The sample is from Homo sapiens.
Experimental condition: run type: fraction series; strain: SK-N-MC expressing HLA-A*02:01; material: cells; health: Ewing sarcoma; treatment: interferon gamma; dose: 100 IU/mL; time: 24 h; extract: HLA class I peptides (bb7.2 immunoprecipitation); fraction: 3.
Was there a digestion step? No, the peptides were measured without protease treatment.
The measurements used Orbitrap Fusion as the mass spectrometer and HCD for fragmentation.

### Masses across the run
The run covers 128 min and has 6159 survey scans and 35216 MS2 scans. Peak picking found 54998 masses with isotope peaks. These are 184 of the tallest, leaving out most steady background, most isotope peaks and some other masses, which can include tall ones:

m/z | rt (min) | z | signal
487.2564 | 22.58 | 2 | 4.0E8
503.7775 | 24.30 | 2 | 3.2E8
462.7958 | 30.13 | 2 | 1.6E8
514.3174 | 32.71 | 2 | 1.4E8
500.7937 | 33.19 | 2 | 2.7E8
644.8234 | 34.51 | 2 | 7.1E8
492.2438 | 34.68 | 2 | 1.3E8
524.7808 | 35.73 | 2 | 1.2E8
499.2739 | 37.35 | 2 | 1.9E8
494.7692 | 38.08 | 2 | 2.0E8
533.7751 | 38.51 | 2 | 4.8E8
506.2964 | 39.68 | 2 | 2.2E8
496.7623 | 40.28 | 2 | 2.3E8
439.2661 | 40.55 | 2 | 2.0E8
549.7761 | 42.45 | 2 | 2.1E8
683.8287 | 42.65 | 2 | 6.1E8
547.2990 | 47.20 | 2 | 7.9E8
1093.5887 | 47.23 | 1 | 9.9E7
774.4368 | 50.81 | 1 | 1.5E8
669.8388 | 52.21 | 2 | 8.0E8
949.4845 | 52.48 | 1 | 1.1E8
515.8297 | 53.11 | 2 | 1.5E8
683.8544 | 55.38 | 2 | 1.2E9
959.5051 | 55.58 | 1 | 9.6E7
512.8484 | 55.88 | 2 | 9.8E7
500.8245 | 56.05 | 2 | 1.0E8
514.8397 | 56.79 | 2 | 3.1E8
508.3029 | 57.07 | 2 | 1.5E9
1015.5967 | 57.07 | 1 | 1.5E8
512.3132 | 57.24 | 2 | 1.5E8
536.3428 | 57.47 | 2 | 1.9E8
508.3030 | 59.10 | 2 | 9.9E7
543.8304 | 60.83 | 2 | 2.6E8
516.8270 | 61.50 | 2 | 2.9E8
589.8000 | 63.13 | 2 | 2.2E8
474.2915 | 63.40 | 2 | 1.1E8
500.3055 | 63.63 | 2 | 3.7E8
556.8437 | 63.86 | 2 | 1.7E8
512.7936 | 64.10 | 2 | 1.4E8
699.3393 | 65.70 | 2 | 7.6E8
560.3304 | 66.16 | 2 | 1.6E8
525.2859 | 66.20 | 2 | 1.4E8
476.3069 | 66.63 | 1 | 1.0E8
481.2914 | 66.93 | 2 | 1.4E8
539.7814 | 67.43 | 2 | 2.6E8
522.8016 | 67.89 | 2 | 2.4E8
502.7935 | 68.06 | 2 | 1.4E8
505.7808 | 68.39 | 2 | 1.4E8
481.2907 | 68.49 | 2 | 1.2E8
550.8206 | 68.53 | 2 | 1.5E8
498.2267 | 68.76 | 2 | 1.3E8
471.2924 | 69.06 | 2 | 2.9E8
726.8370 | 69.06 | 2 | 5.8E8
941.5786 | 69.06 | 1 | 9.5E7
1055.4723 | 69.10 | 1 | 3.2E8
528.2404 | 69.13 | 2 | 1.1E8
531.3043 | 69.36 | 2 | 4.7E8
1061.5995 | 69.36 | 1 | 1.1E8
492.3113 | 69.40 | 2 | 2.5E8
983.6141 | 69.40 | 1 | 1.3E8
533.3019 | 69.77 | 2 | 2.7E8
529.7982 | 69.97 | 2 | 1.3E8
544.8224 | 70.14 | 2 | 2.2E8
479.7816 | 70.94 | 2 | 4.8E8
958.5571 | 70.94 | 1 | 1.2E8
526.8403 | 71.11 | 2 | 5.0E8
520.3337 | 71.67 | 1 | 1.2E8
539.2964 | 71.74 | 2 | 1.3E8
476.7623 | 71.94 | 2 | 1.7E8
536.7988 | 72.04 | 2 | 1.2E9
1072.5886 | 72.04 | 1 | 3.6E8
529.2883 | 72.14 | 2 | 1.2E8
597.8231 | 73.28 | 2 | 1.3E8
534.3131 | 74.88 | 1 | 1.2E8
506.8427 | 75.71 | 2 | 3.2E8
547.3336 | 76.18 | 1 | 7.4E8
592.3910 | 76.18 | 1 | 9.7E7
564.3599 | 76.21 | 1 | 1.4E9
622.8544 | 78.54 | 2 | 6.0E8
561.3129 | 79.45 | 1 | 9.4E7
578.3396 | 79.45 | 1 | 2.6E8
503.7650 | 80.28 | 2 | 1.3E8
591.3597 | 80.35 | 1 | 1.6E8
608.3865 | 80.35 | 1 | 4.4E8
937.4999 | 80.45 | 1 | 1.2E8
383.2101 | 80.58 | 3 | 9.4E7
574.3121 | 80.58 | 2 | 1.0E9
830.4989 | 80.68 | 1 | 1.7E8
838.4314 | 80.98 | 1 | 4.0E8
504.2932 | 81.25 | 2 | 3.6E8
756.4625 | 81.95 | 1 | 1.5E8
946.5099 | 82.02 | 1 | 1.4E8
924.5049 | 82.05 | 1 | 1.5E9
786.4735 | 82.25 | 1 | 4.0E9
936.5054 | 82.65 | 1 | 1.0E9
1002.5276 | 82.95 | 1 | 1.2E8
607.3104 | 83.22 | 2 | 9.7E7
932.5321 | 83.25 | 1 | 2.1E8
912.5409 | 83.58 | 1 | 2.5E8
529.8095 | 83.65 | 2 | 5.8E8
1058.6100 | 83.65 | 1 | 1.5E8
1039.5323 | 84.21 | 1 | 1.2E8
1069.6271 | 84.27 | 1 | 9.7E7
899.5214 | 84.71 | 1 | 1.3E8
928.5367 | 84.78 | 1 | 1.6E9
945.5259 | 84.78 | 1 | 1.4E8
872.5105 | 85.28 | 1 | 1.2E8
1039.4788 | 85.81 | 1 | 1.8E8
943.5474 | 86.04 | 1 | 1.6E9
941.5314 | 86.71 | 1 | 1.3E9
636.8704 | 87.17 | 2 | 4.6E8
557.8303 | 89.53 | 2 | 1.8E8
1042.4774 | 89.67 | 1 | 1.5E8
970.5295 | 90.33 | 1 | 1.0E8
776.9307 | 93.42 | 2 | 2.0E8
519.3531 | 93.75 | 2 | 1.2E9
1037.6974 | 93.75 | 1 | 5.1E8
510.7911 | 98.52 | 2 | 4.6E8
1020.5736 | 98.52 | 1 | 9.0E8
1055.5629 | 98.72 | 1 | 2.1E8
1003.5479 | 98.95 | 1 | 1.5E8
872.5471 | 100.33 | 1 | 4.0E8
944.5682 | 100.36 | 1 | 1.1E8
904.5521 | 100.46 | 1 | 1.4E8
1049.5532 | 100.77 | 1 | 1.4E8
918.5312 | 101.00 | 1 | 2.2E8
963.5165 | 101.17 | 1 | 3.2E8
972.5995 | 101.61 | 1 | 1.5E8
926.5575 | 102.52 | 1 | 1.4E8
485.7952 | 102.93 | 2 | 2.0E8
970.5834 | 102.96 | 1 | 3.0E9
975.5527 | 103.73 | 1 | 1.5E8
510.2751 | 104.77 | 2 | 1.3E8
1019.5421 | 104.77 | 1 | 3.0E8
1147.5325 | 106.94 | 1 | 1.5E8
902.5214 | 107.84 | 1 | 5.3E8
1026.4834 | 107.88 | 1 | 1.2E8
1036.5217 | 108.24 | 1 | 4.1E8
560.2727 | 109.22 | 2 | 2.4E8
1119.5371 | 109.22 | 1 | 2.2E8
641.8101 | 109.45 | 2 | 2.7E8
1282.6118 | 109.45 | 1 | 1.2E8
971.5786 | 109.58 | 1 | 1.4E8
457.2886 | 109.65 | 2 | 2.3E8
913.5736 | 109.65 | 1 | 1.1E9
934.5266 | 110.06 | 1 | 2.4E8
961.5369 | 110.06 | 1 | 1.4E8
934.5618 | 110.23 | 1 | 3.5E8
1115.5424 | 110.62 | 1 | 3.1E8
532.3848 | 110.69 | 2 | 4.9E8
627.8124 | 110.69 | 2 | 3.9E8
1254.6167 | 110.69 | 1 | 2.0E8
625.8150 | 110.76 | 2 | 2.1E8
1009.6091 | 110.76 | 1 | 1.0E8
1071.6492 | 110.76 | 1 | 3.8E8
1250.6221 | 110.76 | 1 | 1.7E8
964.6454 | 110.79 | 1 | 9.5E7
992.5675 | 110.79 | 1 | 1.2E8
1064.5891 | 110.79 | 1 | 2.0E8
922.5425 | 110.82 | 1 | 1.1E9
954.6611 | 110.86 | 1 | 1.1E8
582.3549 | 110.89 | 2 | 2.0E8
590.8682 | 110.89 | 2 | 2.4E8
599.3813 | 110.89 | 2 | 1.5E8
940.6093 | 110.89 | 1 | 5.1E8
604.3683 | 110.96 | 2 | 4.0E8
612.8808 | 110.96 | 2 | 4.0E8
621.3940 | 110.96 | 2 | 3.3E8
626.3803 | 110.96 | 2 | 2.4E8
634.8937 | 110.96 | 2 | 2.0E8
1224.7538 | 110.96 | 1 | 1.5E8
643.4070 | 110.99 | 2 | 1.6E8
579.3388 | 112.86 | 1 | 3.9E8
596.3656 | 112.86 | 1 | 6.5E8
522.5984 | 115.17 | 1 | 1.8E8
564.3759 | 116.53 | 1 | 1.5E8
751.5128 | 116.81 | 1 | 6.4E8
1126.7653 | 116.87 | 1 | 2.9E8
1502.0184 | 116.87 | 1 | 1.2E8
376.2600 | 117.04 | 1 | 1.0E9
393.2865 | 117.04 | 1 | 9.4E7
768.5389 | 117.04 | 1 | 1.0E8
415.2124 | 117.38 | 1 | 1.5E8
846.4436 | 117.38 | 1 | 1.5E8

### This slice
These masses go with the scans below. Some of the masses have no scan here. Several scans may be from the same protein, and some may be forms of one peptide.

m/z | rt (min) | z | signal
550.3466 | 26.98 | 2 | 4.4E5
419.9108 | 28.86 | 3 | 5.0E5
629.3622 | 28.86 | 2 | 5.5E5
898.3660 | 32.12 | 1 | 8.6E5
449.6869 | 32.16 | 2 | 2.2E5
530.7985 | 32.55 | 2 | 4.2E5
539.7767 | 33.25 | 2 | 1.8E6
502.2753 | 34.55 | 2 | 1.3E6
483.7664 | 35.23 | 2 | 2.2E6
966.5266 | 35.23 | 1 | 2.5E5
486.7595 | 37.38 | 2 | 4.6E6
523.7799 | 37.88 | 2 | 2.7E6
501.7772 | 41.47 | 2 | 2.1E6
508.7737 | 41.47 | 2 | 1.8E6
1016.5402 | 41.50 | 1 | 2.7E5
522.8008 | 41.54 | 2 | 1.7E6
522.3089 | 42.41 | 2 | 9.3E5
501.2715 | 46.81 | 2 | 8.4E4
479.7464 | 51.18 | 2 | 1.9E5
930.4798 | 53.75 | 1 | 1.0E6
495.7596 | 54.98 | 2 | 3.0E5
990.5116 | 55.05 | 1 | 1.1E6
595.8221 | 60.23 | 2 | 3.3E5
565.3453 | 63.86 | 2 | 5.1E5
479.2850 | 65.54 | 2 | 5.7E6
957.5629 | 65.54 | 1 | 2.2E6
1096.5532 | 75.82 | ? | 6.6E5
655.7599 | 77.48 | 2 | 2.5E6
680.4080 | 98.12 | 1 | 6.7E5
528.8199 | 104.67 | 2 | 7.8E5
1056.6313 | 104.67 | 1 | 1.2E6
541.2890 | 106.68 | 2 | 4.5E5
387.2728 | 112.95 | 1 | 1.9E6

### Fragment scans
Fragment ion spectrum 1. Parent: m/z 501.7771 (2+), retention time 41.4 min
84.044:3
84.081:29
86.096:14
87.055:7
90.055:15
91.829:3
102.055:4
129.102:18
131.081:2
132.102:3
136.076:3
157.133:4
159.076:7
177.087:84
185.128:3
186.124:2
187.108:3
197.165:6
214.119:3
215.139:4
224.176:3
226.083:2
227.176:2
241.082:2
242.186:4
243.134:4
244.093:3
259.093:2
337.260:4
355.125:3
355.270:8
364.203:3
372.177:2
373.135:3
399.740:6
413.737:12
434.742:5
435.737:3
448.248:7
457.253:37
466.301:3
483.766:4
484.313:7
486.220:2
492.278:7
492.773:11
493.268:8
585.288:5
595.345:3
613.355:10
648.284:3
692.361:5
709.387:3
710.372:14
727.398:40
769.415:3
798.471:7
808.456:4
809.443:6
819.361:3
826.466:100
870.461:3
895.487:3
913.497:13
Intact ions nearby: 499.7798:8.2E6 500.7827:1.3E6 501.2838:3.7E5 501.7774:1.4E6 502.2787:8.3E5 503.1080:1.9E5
Plausible peptides:
1. KLLEENVSA 99%
Peak identities:
y1: 90.06
y2: 177.09
y6: 648.28
b2: 242.19
b3: 355.27
b4: 484.31
b5: 613.36
b6: 727.40
b6^2: 364.20
b7: 826.47
b7^2: 413.74
b8: 913.50
b8^2: 457.25
y2-H2O: 159.08
b2-H2O: 224.18
b3-H2O: 337.26
b4-H2O: 466.30
b5-H2O: 595.35
b6-H2O: 709.39
b6-NH3: 710.37
b7-H2O: 808.46
b7-NH3: 809.44
b8-H2O: 895.49
b8-H2O^2: 448.25
a7: 798.47
parent-H2O^2: 492.77
parent-NH3^2: 493.27
int. NV-CO: 186.12
int. VS: 187.11
int. NV: 214.12
int. LE-CO: 215.14
int. EN-H2O: 226.08
int. LL: 227.18
int. EE-H2O: 241.08
int. LE: 243.13
int. EN: 244.09
int. EE: 259.09
int. EEN-H2O: 355.13
int. LEE: 372.18
int. EEN: 373.14
int. LEEN: 486.22
E-H2O immonium: 84.04
K-NH3 immonium: 84.08
L/I immonium: 86.10
N immonium: 87.06
E immonium: 102.06

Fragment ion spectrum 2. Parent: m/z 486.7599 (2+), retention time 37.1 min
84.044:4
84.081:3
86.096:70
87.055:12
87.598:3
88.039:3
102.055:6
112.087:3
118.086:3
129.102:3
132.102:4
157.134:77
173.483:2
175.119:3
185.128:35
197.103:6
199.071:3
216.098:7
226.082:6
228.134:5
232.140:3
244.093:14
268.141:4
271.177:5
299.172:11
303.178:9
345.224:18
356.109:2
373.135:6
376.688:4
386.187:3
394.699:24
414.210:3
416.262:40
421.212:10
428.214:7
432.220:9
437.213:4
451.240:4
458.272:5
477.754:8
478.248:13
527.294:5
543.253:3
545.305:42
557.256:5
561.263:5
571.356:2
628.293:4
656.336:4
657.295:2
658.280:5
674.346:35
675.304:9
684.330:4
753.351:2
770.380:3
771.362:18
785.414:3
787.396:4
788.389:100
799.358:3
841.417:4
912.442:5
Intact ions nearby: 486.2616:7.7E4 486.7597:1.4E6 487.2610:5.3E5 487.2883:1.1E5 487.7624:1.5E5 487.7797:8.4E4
Plausible peptides:
1. ALNEEAGRL 99%
Peak identities:
y1: 132.10
y3: 345.22
y4: 416.26
y5: 545.31
y6: 674.35
y7: 788.39
y7^2: 394.70
y8^2: 451.24
b2: 185.13
b3: 299.17
b4: 428.21
b5: 557.26
b6: 628.29
b8: 841.42
b8^2: 421.21
y5-H2O: 527.29
y6-H2O: 656.34
y7-H2O: 770.38
y7-NH3: 771.36
y7-NH3^2: 386.19
a2: 157.13
a3: 271.18
parent-H2O^2: 477.75
parent-NH3^2: 478.25
int. NE-CO: 216.10
int. NE-H2O: 226.08
int. LN: 228.13
int. NE: 244.09
int. NEE: 373.14
int. EAGR: 414.21
E-H2O immonium: 84.04
L/I immonium: 86.10
N immonium: 87.06
E immonium: 102.06
R-NH3 immonium: 112.09

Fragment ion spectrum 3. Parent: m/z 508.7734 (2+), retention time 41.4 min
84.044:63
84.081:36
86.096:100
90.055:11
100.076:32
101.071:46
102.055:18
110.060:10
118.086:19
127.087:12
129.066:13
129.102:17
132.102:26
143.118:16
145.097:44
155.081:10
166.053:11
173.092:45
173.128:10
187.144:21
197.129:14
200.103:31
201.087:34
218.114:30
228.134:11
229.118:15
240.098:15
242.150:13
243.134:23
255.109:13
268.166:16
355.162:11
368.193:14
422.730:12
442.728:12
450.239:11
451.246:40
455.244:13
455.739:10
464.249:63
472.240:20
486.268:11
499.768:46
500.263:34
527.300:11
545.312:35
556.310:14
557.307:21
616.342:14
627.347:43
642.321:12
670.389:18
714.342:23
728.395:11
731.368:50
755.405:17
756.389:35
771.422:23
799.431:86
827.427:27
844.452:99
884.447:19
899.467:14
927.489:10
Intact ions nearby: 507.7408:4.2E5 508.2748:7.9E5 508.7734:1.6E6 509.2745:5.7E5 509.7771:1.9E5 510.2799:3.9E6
Plausible peptides:
1. ATLDRLEQA 99%
Peak identities:
y1: 90.06
y2: 218.11
y5: 616.34
y6: 731.37
y7: 844.45
y7^2: 422.73
b2: 173.09
b5: 557.31
b6: 670.39
b7: 799.43
b8: 927.49
b8^2: 464.25
y2-H2O: 200.10
y2-NH3: 201.09
y6-NH3: 714.34
y7-NH3: 827.43
b2-H2O: 155.08
b3-H2O: 268.17
b8-H2O^2: 455.24
b8-NH3^2: 455.74
a2: 145.10
parent-H2O^2: 499.77
parent-NH3^2: 500.26
int. LD: 229.12
int. LE: 243.13
int. TLDR: 486.27
E-H2O immonium: 84.04
L/I immonium: 86.10
Q immonium: 101.07
E immonium: 102.06

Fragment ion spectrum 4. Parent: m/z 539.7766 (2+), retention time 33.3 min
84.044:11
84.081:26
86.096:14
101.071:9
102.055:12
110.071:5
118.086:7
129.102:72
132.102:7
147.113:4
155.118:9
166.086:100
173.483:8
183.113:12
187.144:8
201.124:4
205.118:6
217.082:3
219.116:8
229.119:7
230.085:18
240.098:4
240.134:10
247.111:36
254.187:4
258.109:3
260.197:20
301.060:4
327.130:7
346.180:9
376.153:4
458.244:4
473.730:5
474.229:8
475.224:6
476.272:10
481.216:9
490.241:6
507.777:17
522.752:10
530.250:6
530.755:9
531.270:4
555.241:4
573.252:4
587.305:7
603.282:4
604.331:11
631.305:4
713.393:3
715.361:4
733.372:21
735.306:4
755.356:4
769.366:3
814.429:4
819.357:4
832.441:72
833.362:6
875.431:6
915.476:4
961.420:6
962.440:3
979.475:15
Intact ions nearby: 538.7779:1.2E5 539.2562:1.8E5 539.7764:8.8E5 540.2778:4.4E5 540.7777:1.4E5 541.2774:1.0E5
Plausible peptides:
1. VM[+15.9949]VEQSEKL 99%
Peak identities:
y1: 132.10
y2: 260.20
y4: 476.27
y5: 604.33
y6: 733.37
y7: 832.44
y8: 979.48
y8^2: 490.24
b2: 247.11
b3: 346.18
b4: 475.22
b5: 603.28
b7: 819.36
b8^2: 474.23
y5-NH3: 587.31
y6-H2O: 715.36
y7-H2O: 814.43
y8-CH4SO: 915.48
y8-CH4SO^2: 458.24
b2-CH4SO: 183.11
b7-CH4SO: 755.36
a2: 219.12
parent-CH4SO^2: 507.78
int. M[+15.9949]VE: 376.15
E-H2O immonium: 84.04
K-NH3 immonium: 84.08
L/I immonium: 86.10
Q immonium: 101.07
E immonium: 102.06

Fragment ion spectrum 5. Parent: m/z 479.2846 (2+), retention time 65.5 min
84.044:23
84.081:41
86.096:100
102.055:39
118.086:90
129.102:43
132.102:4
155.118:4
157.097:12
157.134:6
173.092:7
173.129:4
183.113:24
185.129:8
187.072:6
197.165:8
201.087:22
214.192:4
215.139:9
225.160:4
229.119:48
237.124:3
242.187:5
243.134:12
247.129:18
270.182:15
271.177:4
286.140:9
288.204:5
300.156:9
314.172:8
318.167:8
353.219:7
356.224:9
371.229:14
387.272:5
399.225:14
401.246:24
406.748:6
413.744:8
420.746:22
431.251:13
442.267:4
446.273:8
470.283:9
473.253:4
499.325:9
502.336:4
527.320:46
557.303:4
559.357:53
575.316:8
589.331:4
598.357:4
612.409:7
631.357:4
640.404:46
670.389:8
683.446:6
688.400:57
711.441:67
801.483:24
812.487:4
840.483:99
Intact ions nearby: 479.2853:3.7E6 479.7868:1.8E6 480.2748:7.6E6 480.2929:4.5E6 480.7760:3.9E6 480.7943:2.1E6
Plausible peptides:
1. KLEGVLAEV 99%
Peak identities:
y1: 118.09
y2: 247.13
y3: 318.17
y4: 431.25
b2: 242.19
b3: 371.23
b5: 527.32
b6: 640.40
b7: 711.44
b7^2: 356.22
b8: 840.48
b8^2: 420.75
y2-H2O: 229.12
y3-H2O: 300.16
b2-NH3: 225.16
b3-H2O: 353.22
a2: 214.19
a5: 499.33
a6: 612.41
a7: 683.45
a8: 812.49
parent-H2O^2: 470.28
int. GV-CO: 129.10
int. GV: 157.10
int. LA-CO: 157.13
int. AE-CO: 173.09
int. LA: 185.13
int. EG: 187.07
int. AE: 201.09
int. LE-CO: 215.14
int. LE: 243.13
int. GVL: 270.18
int. EGV: 286.14
int. LAE: 314.17
int. LEGV: 399.23
E-H2O immonium: 84.04
K-NH3 immonium: 84.08
L/I immonium: 86.10
E immonium: 102.06

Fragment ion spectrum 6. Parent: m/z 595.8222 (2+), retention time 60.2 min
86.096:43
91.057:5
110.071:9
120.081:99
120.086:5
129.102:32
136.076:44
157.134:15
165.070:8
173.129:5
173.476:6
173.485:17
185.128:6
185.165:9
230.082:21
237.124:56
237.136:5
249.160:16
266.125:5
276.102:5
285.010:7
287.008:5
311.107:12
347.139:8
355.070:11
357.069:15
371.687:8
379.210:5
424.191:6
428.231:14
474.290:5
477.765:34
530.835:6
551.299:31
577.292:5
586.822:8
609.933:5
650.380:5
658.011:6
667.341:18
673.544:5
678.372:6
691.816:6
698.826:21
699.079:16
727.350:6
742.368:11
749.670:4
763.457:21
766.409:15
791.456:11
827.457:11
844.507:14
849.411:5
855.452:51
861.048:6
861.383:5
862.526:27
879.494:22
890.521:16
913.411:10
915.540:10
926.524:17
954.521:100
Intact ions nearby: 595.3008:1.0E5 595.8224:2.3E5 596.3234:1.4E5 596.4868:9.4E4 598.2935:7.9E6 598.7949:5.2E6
Plausible peptides:
1. M[+15.9949]QAPRAALVFA 99%
Peak identities:
y2: 237.12
y8: 844.51
y9: 915.54
b2: 276.10
b3: 347.14
b7: 742.37
b7^2: 371.69
b8: 855.45
b8^2: 428.23
b9: 954.52
b9^2: 477.77
b10^2: 551.30
b7-CH4SO: 678.37
b8-CH4SO: 791.46
b9-CH4SO: 890.52
a8: 827.46
a9: 926.52
parent-H2O^2: 586.82
int. AL-CO: 157.13
int. AL: 185.13
L/I immonium: 86.10
F immonium: 120.08

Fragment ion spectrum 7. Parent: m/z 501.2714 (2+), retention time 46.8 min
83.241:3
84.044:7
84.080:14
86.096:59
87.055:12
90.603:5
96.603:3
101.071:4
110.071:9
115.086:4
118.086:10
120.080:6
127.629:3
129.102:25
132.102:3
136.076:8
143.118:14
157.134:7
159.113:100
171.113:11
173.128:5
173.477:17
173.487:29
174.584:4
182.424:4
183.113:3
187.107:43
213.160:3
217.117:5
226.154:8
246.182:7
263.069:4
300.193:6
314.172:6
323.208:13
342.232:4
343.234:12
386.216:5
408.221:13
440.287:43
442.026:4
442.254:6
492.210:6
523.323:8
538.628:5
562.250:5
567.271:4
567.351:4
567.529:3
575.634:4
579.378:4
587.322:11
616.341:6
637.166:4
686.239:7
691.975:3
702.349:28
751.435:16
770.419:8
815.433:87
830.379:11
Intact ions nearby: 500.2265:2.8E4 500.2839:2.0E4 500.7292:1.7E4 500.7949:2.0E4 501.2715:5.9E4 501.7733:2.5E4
Plausible peptides:
1. SVIDM[+15.9949]PPKV 99%
Peak identities:
y1: 118.09
y2: 246.18
y3: 343.23
y4: 440.29
y5: 587.32
y6: 702.35
y7: 815.43
y7^2: 408.22
b2: 187.11
b3: 300.19
b5: 562.25
y5-CH4SO: 523.32
y7-CH4SO: 751.44
a2: 159.11
int. VI: 213.16
int. PK: 226.15
int. DM[+15.9949]: 263.07
int. PPK: 323.21
K-NH3 immonium: 84.08
L/I immonium: 86.10

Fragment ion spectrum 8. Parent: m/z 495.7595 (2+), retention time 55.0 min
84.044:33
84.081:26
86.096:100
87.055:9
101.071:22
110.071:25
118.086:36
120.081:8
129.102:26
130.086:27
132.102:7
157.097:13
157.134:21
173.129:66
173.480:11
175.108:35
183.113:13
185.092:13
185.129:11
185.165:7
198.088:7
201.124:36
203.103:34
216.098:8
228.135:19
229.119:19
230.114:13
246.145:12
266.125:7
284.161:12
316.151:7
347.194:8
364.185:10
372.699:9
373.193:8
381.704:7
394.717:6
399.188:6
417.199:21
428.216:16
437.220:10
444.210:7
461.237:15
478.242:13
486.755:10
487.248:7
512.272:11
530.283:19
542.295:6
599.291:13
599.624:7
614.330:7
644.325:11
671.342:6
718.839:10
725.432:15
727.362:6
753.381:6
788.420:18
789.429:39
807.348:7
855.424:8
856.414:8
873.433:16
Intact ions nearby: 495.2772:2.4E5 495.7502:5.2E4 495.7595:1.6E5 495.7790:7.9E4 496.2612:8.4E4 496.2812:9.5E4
Plausible peptides:
1. TTVDINTQV 99%
Peak identities:
y1: 118.09
y2: 246.15
y3: 347.19
y4: 461.24
y7: 788.42
b2: 203.10
b4: 417.20
b5: 530.28
b6: 644.33
b8: 873.43
y2-H2O: 228.14
y2-NH3: 229.12
y4-NH3: 444.21
y6-H2O: 671.34
b2-H2O: 185.09
b3-H2O: 284.16
b4-H2O: 399.19
b5-H2O: 512.27
b7-H2O: 727.36
b8-H2O: 855.42
b8-NH3: 856.41
a2: 175.11
parent-H2O^2: 486.76
parent-NH3^2: 487.25
int. TV-CO: 173.13
int. TV-H2O: 183.11
int. NT-H2O: 198.09
int. TV: 201.12
int. NT: 216.10
int. TQ: 230.11
int. TVD: 316.15
Q-NH3 immonium: 84.04
L/I immonium: 86.10
N immonium: 87.06
Q immonium: 101.07

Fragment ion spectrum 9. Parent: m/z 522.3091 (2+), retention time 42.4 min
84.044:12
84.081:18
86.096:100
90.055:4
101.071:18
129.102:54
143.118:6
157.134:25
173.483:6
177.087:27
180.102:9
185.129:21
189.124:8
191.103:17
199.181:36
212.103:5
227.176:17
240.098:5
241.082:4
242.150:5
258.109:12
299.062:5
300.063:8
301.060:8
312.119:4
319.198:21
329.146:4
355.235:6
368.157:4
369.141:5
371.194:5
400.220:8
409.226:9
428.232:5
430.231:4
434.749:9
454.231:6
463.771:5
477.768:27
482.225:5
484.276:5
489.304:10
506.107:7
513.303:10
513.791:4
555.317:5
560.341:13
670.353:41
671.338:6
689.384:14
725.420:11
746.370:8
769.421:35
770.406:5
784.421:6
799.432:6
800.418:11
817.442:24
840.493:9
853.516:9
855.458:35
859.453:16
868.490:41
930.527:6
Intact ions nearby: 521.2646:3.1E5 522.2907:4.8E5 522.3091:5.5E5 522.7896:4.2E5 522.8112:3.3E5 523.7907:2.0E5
Plausible peptides:
1. LLQEAGIKTA 99%
Peak identities:
y1: 90.06
y2: 191.10
y3: 319.20
y5: 489.30
y6: 560.34
y7: 689.38
y8: 817.44
y8^2: 409.23
y9: 930.53
b2: 227.18
b3: 355.24
b4: 484.28
b5: 555.32
b7: 725.42
b8: 853.52
y8-H2O: 799.43
y8-NH3: 800.42
y8-H2O^2: 400.22
a2: 199.18
parent-H2O^2: 513.30
parent-NH3^2: 513.79
int. EAG-H2O: 240.10
int. AGI: 242.15
int. EAG: 258.11
int. QEA: 329.15
int. LQE: 371.19
E-H2O immonium: 84.04
K-NH3 immonium: 84.08
L/I immonium: 86.10
Q immonium: 101.07

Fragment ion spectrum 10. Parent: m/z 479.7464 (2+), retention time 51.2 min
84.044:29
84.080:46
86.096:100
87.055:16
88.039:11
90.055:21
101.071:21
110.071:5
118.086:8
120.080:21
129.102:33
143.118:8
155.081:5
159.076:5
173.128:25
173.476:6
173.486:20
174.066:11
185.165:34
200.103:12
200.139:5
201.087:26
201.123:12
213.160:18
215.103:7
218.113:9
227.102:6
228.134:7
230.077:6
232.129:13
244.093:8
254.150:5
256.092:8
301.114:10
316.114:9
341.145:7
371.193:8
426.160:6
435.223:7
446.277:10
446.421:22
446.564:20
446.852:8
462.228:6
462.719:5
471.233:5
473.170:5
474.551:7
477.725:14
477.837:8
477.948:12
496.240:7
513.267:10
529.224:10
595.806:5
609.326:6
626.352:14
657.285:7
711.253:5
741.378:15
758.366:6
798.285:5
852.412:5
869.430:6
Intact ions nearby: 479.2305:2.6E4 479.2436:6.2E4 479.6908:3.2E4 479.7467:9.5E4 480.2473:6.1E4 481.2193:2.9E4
Plausible peptides:
1. LVADNLDQA 99%
Peak identities:
y1: 90.06
y2: 218.11
b2: 213.16
b5: 513.27
b6: 626.35
b7: 741.38
b8: 869.43
y2-H2O: 200.10
y2-NH3: 201.09
y3-NH3: 316.11
y6-H2O: 657.29
b5-NH3: 496.24
b6-NH3: 609.33
b8-NH3: 852.41
a2: 185.17
parent-NH3^2: 471.23
int. ADN: 301.11
Q-NH3 immonium: 84.04
L/I immonium: 86.10
N immonium: 87.06
D immonium: 88.04
Q immonium: 101.07

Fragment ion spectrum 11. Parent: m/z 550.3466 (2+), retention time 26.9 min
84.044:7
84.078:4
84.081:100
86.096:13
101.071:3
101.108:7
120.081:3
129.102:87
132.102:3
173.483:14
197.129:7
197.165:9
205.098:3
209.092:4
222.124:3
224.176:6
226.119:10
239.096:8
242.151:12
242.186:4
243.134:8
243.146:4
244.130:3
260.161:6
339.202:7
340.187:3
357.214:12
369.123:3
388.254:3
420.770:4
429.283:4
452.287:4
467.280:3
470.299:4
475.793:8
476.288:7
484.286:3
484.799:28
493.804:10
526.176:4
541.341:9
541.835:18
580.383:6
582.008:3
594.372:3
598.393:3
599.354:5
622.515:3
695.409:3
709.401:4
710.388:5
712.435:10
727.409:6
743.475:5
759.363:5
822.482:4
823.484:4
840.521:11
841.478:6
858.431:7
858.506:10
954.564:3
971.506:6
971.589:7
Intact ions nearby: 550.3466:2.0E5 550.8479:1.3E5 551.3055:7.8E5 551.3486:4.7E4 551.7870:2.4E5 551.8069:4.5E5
Plausible peptides:
1. KLDKINKQL 99%
Peak identities:
y1: 132.10
y2: 260.16
y3: 388.25
y6: 743.48
y7: 858.51
y8: 971.59
b2: 242.19
b3: 357.21
b5: 598.39
b6: 712.44
b7^2: 420.77
b8^2: 484.80
y2-H2O: 242.15
y2-NH3: 243.13
y4-H2O: 484.29
y7-NH3: 841.48
y8-NH3: 954.56
b2-H2O: 224.18
b3-H2O: 339.20
b3-NH3: 340.19
b5-H2O: 580.38
b6-NH3: 695.41
b8-H2O^2: 475.79
b8-NH3^2: 476.29
a1: 101.11
parent-H2O^2: 541.34
parent-NH3^2: 541.84
int. LDKI: 470.30
Q-NH3 immonium: 84.04
K-NH3 immonium: 84.08
L/I immonium: 86.10
Q immonium: 101.07

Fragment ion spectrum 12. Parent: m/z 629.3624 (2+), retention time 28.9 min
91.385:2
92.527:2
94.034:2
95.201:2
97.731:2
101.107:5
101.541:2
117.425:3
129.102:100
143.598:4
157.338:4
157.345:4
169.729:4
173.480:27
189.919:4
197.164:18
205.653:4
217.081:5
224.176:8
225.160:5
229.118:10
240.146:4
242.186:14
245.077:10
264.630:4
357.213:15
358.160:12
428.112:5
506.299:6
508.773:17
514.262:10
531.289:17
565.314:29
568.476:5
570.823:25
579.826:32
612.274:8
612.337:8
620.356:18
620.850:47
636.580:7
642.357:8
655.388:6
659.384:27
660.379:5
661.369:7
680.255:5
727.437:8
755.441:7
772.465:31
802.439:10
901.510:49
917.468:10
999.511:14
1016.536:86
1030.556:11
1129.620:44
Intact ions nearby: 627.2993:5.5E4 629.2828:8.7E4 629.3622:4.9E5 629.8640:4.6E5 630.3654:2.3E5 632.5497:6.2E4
Plausible peptides:
1. KLDELKRQEV 99%
Peak identities:
y4: 531.29
y5: 659.38
y6: 772.47
y7: 901.51
y8: 1016.54
y8^2: 508.77
y9: 1129.62
y9^2: 565.31
b2: 242.19
b3: 357.21
b6: 727.44
b8^2: 506.30
b9^2: 570.82
y2-H2O: 229.12
y3-NH3: 358.16
y4-NH3: 514.26
y5-NH3: 642.36
y6-NH3: 755.44
y8-NH3: 999.51
b2-H2O: 224.18
b2-NH3: 225.16
a1: 101.11
parent-H2O^2: 620.36
parent-NH3^2: 620.85
int. DE-CO: 217.08
int. DE: 245.08

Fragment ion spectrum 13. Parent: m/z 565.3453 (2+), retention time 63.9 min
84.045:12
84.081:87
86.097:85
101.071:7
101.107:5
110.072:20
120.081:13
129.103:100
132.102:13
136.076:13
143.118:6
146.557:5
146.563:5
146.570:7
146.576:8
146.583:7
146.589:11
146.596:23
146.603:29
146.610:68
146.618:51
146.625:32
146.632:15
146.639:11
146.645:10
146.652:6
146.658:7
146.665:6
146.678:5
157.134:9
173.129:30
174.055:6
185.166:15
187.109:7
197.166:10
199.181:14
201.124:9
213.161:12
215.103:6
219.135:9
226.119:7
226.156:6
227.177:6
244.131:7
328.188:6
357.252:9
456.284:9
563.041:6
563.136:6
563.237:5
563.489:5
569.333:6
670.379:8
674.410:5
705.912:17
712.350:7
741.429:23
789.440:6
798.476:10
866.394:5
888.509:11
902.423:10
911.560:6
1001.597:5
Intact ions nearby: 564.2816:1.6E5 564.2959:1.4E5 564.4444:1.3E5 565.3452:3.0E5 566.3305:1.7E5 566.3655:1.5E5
Plausible peptides:
1. KLVDVDKLSL 99%
Peak identities:
y1: 132.10
y2: 219.14
y6: 674.41
y7: 789.44
y8: 888.51
y9: 1001.60
b4: 456.28
b6: 670.38
b7: 798.48
b8: 911.56
y2-H2O: 201.12
a1: 101.11
K-NH3 immonium: 84.08
L/I immonium: 86.10

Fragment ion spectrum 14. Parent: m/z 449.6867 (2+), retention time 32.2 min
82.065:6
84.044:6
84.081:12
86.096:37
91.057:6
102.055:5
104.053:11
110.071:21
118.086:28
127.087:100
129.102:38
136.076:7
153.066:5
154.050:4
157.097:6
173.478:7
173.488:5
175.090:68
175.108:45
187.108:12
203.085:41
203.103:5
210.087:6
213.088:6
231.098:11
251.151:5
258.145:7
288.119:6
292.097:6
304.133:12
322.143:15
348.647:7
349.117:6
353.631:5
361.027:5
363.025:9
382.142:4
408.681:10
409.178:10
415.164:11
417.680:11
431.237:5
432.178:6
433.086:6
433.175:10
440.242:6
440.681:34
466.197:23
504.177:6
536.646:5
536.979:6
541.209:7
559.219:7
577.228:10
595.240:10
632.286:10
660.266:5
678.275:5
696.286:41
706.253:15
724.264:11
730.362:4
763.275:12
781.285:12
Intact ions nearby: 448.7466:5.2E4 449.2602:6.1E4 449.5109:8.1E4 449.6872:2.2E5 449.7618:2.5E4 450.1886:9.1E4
Plausible peptides:
1. AMTEGSM[+15.9949]GV 99%
Peak identities:
y1: 118.09
y2: 175.11
y3: 322.14
y4: 409.18
y5: 466.20
y6: 595.24
y7: 696.29
b2: 203.09
b3: 304.13
b4: 433.18
b6: 577.23
b7: 724.26
b8: 781.29
y2-H2O: 157.10
y3-CH4SO: 258.15
y7-CH4SO: 632.29
y7-H2O: 678.28
b4-H2O: 415.16
b6-H2O: 559.22
b7-CH4SO: 660.27
b7-H2O: 706.25
b8-H2O: 763.28
a2: 175.09
parent-H2O^2: 440.68
int. TE-CO: 203.10
int. TE-H2O: 213.09
int. TE: 231.10
int. TEG: 288.12
int. GSM[+15.9949]: 292.10
int. GSM[+15.9949]G: 349.12
E-H2O immonium: 84.04
E immonium: 102.06
M immonium: 104.05

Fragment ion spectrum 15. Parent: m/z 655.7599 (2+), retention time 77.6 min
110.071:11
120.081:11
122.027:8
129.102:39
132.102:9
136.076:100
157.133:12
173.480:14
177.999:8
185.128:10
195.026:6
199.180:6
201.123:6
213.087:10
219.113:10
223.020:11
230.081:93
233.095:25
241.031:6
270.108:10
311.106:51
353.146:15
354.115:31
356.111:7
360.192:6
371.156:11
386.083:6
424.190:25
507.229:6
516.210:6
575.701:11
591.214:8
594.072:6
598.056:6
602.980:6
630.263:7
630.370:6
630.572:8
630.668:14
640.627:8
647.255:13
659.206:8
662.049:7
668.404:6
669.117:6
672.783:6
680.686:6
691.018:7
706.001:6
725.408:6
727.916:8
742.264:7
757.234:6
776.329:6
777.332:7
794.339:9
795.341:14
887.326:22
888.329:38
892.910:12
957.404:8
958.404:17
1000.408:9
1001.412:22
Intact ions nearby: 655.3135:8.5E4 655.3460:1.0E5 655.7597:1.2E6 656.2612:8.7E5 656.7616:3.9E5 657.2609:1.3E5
Plausible peptides: no confident match

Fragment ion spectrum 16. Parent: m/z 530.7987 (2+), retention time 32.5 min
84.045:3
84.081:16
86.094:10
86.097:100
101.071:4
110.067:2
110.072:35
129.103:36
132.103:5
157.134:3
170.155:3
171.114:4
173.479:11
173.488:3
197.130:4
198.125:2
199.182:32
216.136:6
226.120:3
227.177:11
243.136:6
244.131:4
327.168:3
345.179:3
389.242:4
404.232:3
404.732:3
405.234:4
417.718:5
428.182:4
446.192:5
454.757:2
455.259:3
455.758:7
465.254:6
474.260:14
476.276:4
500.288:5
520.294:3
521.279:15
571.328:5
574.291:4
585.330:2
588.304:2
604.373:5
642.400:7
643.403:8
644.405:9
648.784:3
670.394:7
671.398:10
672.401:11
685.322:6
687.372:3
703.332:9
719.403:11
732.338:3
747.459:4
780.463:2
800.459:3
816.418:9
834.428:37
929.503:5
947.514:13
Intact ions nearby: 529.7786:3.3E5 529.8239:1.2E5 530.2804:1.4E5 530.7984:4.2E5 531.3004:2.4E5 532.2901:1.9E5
Plausible peptides:
1. ILDDKSKEL 99%
Peak identities:
y1: 132.10
y3: 389.24
y4: 476.28
y5: 604.37
y6: 719.40
y7: 834.43
y7^2: 417.72
y8: 947.51
y8^2: 474.26
b2: 227.18
b5: 585.33
b7: 800.46
b8: 929.50
b8^2: 465.25
y2-H2O: 243.14
y7-H2O: 816.42
a2: 199.18
int. KS-H2O: 198.13
int. KS: 216.14
int. DK: 244.13
int. SKE-H2O: 327.17
int. SKE: 345.18
int. DDKS: 446.19
E-H2O immonium: 84.05
K-NH3 immonium: 84.08
L/I immonium: 86.10

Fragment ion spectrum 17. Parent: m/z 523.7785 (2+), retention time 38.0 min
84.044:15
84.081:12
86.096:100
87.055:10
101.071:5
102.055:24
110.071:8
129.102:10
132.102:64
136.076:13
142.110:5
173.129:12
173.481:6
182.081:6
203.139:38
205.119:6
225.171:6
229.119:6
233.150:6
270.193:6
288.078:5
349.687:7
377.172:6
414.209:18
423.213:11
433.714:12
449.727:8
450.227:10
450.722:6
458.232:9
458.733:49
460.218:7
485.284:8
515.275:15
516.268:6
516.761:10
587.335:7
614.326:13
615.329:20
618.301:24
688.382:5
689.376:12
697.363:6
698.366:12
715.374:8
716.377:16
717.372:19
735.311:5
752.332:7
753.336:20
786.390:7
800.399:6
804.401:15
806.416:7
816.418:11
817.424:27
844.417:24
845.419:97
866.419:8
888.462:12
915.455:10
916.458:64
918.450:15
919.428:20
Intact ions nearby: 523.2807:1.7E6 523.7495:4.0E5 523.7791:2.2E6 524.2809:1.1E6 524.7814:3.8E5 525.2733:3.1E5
Plausible peptides:
1. RLSQETEAL 99%
Peak identities:
y1: 132.10
y2: 203.14
b2: 270.19
b4: 485.28
b5: 614.33
b6: 715.37
b7: 844.42
b8: 915.46
b8^2: 458.23
b6-H2O: 697.36
a7: 816.42
E-H2O immonium: 84.04
L/I immonium: 86.10
Q immonium: 101.07
E immonium: 102.06

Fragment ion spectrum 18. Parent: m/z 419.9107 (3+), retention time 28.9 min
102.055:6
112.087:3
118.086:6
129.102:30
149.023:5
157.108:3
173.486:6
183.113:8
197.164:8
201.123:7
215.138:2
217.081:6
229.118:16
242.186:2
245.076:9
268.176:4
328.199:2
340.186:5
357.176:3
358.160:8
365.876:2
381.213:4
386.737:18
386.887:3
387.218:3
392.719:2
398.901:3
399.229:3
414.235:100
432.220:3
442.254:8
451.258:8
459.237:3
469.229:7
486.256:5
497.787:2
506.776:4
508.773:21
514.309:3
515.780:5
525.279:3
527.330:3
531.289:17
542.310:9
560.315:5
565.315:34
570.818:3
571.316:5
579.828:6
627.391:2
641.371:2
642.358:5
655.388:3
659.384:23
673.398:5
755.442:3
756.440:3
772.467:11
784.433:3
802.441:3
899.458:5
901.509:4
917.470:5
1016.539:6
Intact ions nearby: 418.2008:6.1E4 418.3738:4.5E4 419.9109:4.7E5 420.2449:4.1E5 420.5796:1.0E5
The same neutral mass as scan 12, in a different charge state and at about the same time. The peaks in common include that scan's b9^2, y4, y5, y6, y7, y8, y8^2 and y9^2.
Plausible peptides:
1. KLDELKRQEV 99%
Peak identities:
y1: 118.09
y4: 531.29
y5: 659.38
y6: 772.47
y6^2: 386.74
y7: 901.51
y7^2: 451.26
y8: 1016.54
y8^2: 508.77
y9^2: 565.32
b2: 242.19
b4: 486.26
b9^2: 570.82
y2-H2O: 229.12
y3-H2O: 357.18
y3-NH3: 358.16
y5-H2O: 641.37
y5-NH3: 642.36
y6-NH3: 755.44
y7-H2O^2: 442.25
b3-NH3: 340.19
b4-NH3: 469.23
b8-NH3^2: 497.79
parent-NH3^3: 414.24
int. DE-CO: 217.08
int. DE: 245.08
int. ELKR: 527.33
E immonium: 102.06
R-NH3 immonium: 112.09

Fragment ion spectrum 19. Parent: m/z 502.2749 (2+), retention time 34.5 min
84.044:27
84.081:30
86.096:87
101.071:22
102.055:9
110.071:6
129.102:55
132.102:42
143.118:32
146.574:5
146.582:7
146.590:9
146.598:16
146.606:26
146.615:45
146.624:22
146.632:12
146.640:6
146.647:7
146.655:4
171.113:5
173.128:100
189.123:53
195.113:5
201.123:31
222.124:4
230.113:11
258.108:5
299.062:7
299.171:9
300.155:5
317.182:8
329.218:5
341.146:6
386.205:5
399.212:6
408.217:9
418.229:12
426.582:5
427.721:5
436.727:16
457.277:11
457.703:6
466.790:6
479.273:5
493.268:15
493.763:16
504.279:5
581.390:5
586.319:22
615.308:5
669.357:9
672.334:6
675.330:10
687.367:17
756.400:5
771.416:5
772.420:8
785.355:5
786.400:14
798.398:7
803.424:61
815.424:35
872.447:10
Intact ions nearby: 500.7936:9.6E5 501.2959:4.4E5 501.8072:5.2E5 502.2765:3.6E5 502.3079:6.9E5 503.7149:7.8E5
Plausible peptides:
1. SLKQETQGL 99%
Peak identities:
y1: 132.10
y2: 189.12
y3: 317.18
y4: 418.23
y6: 675.33
y7: 803.42
b2: 201.12
b3: 329.22
b4: 457.28
b5: 586.32
b6: 687.37
b7: 815.42
b7^2: 408.22
b8: 872.45
b8^2: 436.73
y2-H2O: 171.11
y3-H2O: 299.17
y3-NH3: 300.16
y7-NH3: 786.40
b6-H2O: 669.36
b7-NH3: 798.40
b7-H2O^2: 399.21
b8-H2O^2: 427.72
a2: 173.13
parent-H2O^2: 493.27
parent-NH3^2: 493.76
int. TQ: 230.11
int. QE: 258.11
int. KQE: 386.21
E-H2O immonium: 84.04
K-NH3 immonium: 84.08
L/I immonium: 86.10
Q immonium: 101.07
E immonium: 102.06

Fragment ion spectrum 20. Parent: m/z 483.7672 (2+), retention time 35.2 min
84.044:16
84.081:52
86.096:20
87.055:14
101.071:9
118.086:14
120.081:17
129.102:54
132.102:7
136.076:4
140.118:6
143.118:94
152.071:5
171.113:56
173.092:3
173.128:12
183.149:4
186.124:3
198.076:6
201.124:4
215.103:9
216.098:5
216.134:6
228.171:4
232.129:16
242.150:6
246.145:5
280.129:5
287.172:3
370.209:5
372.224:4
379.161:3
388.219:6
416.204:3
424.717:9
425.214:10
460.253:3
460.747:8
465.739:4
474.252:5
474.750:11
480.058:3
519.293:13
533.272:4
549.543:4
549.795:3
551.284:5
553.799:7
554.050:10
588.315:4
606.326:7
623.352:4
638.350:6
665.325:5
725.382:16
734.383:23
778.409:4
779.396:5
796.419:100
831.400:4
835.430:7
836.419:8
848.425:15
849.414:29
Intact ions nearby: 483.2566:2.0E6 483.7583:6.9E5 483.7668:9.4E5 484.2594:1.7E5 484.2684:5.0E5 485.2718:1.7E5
Plausible peptides:
1. AVASKTYNL 99%
Peak identities:
y1: 132.10
y2: 246.15
y5: 638.35
y6: 725.38
y7: 796.42
b2: 171.11
b3: 242.15
b8: 835.43
y7-H2O: 778.41
y7-NH3: 779.40
a2: 143.12
int. SK: 216.13
int. ASK: 287.17
int. TYN: 379.16
int. ASKT: 388.22
K-NH3 immonium: 84.08
L/I immonium: 86.10
N immonium: 87.06
Y immonium: 136.08
Another precursor seems to contribute: KVGSFSQNV/2 at m/z 483.26, with y1 118.09, b2 228.17, y2 232.13, b4 372.22, b5 519.29, b6 606.33, b7 734.38, b8 848.43

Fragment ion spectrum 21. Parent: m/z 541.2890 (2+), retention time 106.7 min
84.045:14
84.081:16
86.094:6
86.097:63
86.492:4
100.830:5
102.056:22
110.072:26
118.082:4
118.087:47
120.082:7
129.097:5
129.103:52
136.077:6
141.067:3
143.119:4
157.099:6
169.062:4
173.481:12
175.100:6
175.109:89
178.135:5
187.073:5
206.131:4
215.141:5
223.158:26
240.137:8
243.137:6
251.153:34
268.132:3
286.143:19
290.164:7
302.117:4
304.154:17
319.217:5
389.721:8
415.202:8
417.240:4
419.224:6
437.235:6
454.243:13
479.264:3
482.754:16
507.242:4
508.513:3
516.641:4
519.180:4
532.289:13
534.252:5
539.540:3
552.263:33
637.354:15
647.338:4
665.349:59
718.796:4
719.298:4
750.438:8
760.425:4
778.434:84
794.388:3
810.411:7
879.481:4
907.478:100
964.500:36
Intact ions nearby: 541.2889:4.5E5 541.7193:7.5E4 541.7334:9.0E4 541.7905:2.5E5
Plausible peptides: no confident match

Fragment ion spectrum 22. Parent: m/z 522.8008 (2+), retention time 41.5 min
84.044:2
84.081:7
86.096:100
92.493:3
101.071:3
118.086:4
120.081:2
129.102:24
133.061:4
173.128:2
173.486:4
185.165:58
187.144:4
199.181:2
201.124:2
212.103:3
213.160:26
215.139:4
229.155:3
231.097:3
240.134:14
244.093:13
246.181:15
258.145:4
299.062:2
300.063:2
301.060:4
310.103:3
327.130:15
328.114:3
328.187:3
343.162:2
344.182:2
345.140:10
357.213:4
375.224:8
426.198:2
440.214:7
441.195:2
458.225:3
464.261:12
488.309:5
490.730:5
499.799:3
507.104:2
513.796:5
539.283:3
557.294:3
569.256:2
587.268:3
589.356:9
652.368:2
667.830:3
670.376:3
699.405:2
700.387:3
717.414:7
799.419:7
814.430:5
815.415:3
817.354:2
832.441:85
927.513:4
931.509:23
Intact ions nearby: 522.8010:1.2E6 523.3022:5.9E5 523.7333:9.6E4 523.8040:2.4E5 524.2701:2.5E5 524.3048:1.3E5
Plausible peptides:
1. LVDQTIEKV 75%
2. IVDQTIEKV 20%
These differ only by I and L, which have the same mass.
Peak identities under the best match:
y1: 118.09
y2: 246.18
y3: 375.22
y4: 488.31
y5: 589.36
y6: 717.41
y7: 832.44
y8: 931.51
b2: 213.16
b3: 328.19
b5: 557.29
b6: 670.38
b7: 799.42
b8: 927.51
b8^2: 464.26
y2-NH3: 229.16
y3-H2O: 357.21
y6-H2O: 699.41
y6-NH3: 700.39
y7-H2O: 814.43
y7-NH3: 815.42
b5-H2O: 539.28
b6-H2O: 652.37
a2: 185.17
parent-H2O^2: 513.80
int. TI-CO: 187.14
int. TI: 215.14
int. EK-H2O: 240.13
int. DQ: 244.09
int. EK: 258.15
int. DQT-H2O: 327.13
int. VDQ: 343.16
int. TIE: 344.18
int. DQT: 345.14
int. DQTI: 458.23
E-H2O immonium: 84.04
K-NH3 immonium: 84.08
L/I immonium: 86.10
Q immonium: 101.07

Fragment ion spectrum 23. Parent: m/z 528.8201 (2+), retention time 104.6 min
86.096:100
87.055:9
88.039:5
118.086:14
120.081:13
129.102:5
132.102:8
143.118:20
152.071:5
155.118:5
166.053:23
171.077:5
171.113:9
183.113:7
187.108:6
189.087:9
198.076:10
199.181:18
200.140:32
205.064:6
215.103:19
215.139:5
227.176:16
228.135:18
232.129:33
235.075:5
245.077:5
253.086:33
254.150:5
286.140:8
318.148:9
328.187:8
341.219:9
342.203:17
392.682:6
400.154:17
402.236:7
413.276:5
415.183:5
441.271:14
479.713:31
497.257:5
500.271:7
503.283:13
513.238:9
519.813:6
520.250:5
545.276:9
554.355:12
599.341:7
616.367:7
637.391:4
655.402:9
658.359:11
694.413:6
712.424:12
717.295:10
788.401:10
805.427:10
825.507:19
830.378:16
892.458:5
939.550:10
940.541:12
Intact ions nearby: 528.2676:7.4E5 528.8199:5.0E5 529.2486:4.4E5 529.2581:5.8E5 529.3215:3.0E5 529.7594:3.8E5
Plausible peptides:
1. ILDVLTGINV 99%
Peak identities:
y1: 118.09
y2: 232.13
y4: 402.24
y5: 503.28
y6: 616.37
b2: 227.18
b3: 342.20
b4: 441.27
b5: 554.36
b6: 655.40
b7: 712.42
b8: 825.51
b9: 939.55
y2-NH3: 215.10
y3-NH3: 328.19
y6-NH3: 599.34
b6-H2O: 637.39
b7-H2O: 694.41
a2: 199.18
a4: 413.28
parent-H2O^2: 519.81
int. GI-CO: 143.12
int. GI: 171.11
int. IN-CO: 200.14
int. LT: 215.14
int. IN: 228.14
L/I immonium: 86.10
N immonium: 87.06
D immonium: 88.04

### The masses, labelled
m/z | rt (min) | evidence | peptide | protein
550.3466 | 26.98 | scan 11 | KLDKINKQL | SMC4
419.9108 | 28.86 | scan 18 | KLDELKRQEV | NUCB1 (or a close relative)
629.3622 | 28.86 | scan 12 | KLDELKRQEV | NUCB1 (or a close relative)
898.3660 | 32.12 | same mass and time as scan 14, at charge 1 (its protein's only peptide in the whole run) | AMTEGSM[+15.9949]GV | TACC1 (rests on one peptide)
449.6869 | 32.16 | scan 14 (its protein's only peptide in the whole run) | AMTEGSM[+15.9949]GV | TACC1 (rests on one peptide)
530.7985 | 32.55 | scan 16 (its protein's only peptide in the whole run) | ILDDKSKEL | DEPDC1B (rests on one peptide)
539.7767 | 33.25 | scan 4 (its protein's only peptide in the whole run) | VM[+15.9949]VEQSEKL | FBH1 (rests on one peptide)
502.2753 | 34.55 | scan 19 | SLKQETQGL | SMC4
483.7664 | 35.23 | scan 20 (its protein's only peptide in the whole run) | AVASKTYNL | HSD17B10 (rests on one peptide)
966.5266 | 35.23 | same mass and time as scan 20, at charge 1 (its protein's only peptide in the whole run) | AVASKTYNL | HSD17B10 (rests on one peptide)
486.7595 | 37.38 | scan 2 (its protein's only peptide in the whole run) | ALNEEAGRL | UBE2S (rests on one peptide)
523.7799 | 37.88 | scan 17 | RLSQETEAL | NUCB1
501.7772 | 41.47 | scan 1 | KLLEENVSA | SMC4
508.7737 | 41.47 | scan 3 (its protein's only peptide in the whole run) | ATLDRLEQA | METTL27 (rests on one peptide)
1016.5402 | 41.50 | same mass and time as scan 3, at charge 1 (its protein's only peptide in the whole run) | ATLDRLEQA | METTL27 (rests on one peptide)
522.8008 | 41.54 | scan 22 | LVDQTIEKV (I or L uncertain) | NUMBL (or a close relative)
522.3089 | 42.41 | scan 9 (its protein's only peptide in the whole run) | LLQEAGIKTA | PAICS (rests on one peptide)
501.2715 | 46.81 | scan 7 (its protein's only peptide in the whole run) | SVIDM[+15.9949]PPKV | ARHGAP32 (rests on one peptide)
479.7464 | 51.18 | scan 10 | LVADNLDQA | SMC4
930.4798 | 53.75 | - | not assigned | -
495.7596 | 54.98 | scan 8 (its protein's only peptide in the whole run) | TTVDINTQV | MDC1 (rests on one peptide)
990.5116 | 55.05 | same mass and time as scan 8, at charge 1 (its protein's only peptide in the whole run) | TTVDINTQV | MDC1 (rests on one peptide)
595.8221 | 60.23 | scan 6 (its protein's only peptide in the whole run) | M[+15.9949]QAPRAALVFA | TMEM154 (rests on one peptide)
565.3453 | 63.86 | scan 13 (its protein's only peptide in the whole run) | KLVDVDKLSL | TRIM13 (rests on one peptide)
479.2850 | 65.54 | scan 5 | KLEGVLAEV | IQGAP1
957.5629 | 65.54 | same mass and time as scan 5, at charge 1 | KLEGVLAEV | IQGAP1
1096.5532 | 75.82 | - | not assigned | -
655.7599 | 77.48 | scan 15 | not assigned | -
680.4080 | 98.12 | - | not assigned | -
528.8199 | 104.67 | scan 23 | ILDVLTGINV | TOPBP1
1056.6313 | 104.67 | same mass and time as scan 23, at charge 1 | ILDVLTGINV | TOPBP1
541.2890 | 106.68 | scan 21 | not assigned | -
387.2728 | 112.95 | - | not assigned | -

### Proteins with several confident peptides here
- Scans 1, 10, 11 and 19: 4 peptides of Structural maintenance of chromosomes protein 4 (SMC4, Q9NTJ3). These scans cover residues 466-474, 716-724, 857-865 and 905-913 of its 1288 residues.
- Scans 12, 17 and 18: 2 peptides of Nucleobindin-1 (NUCB1, Q02818). These scans cover residues 99-108 and 367-375 of its 461 residues. 1 of the peptides could also come from a close relative.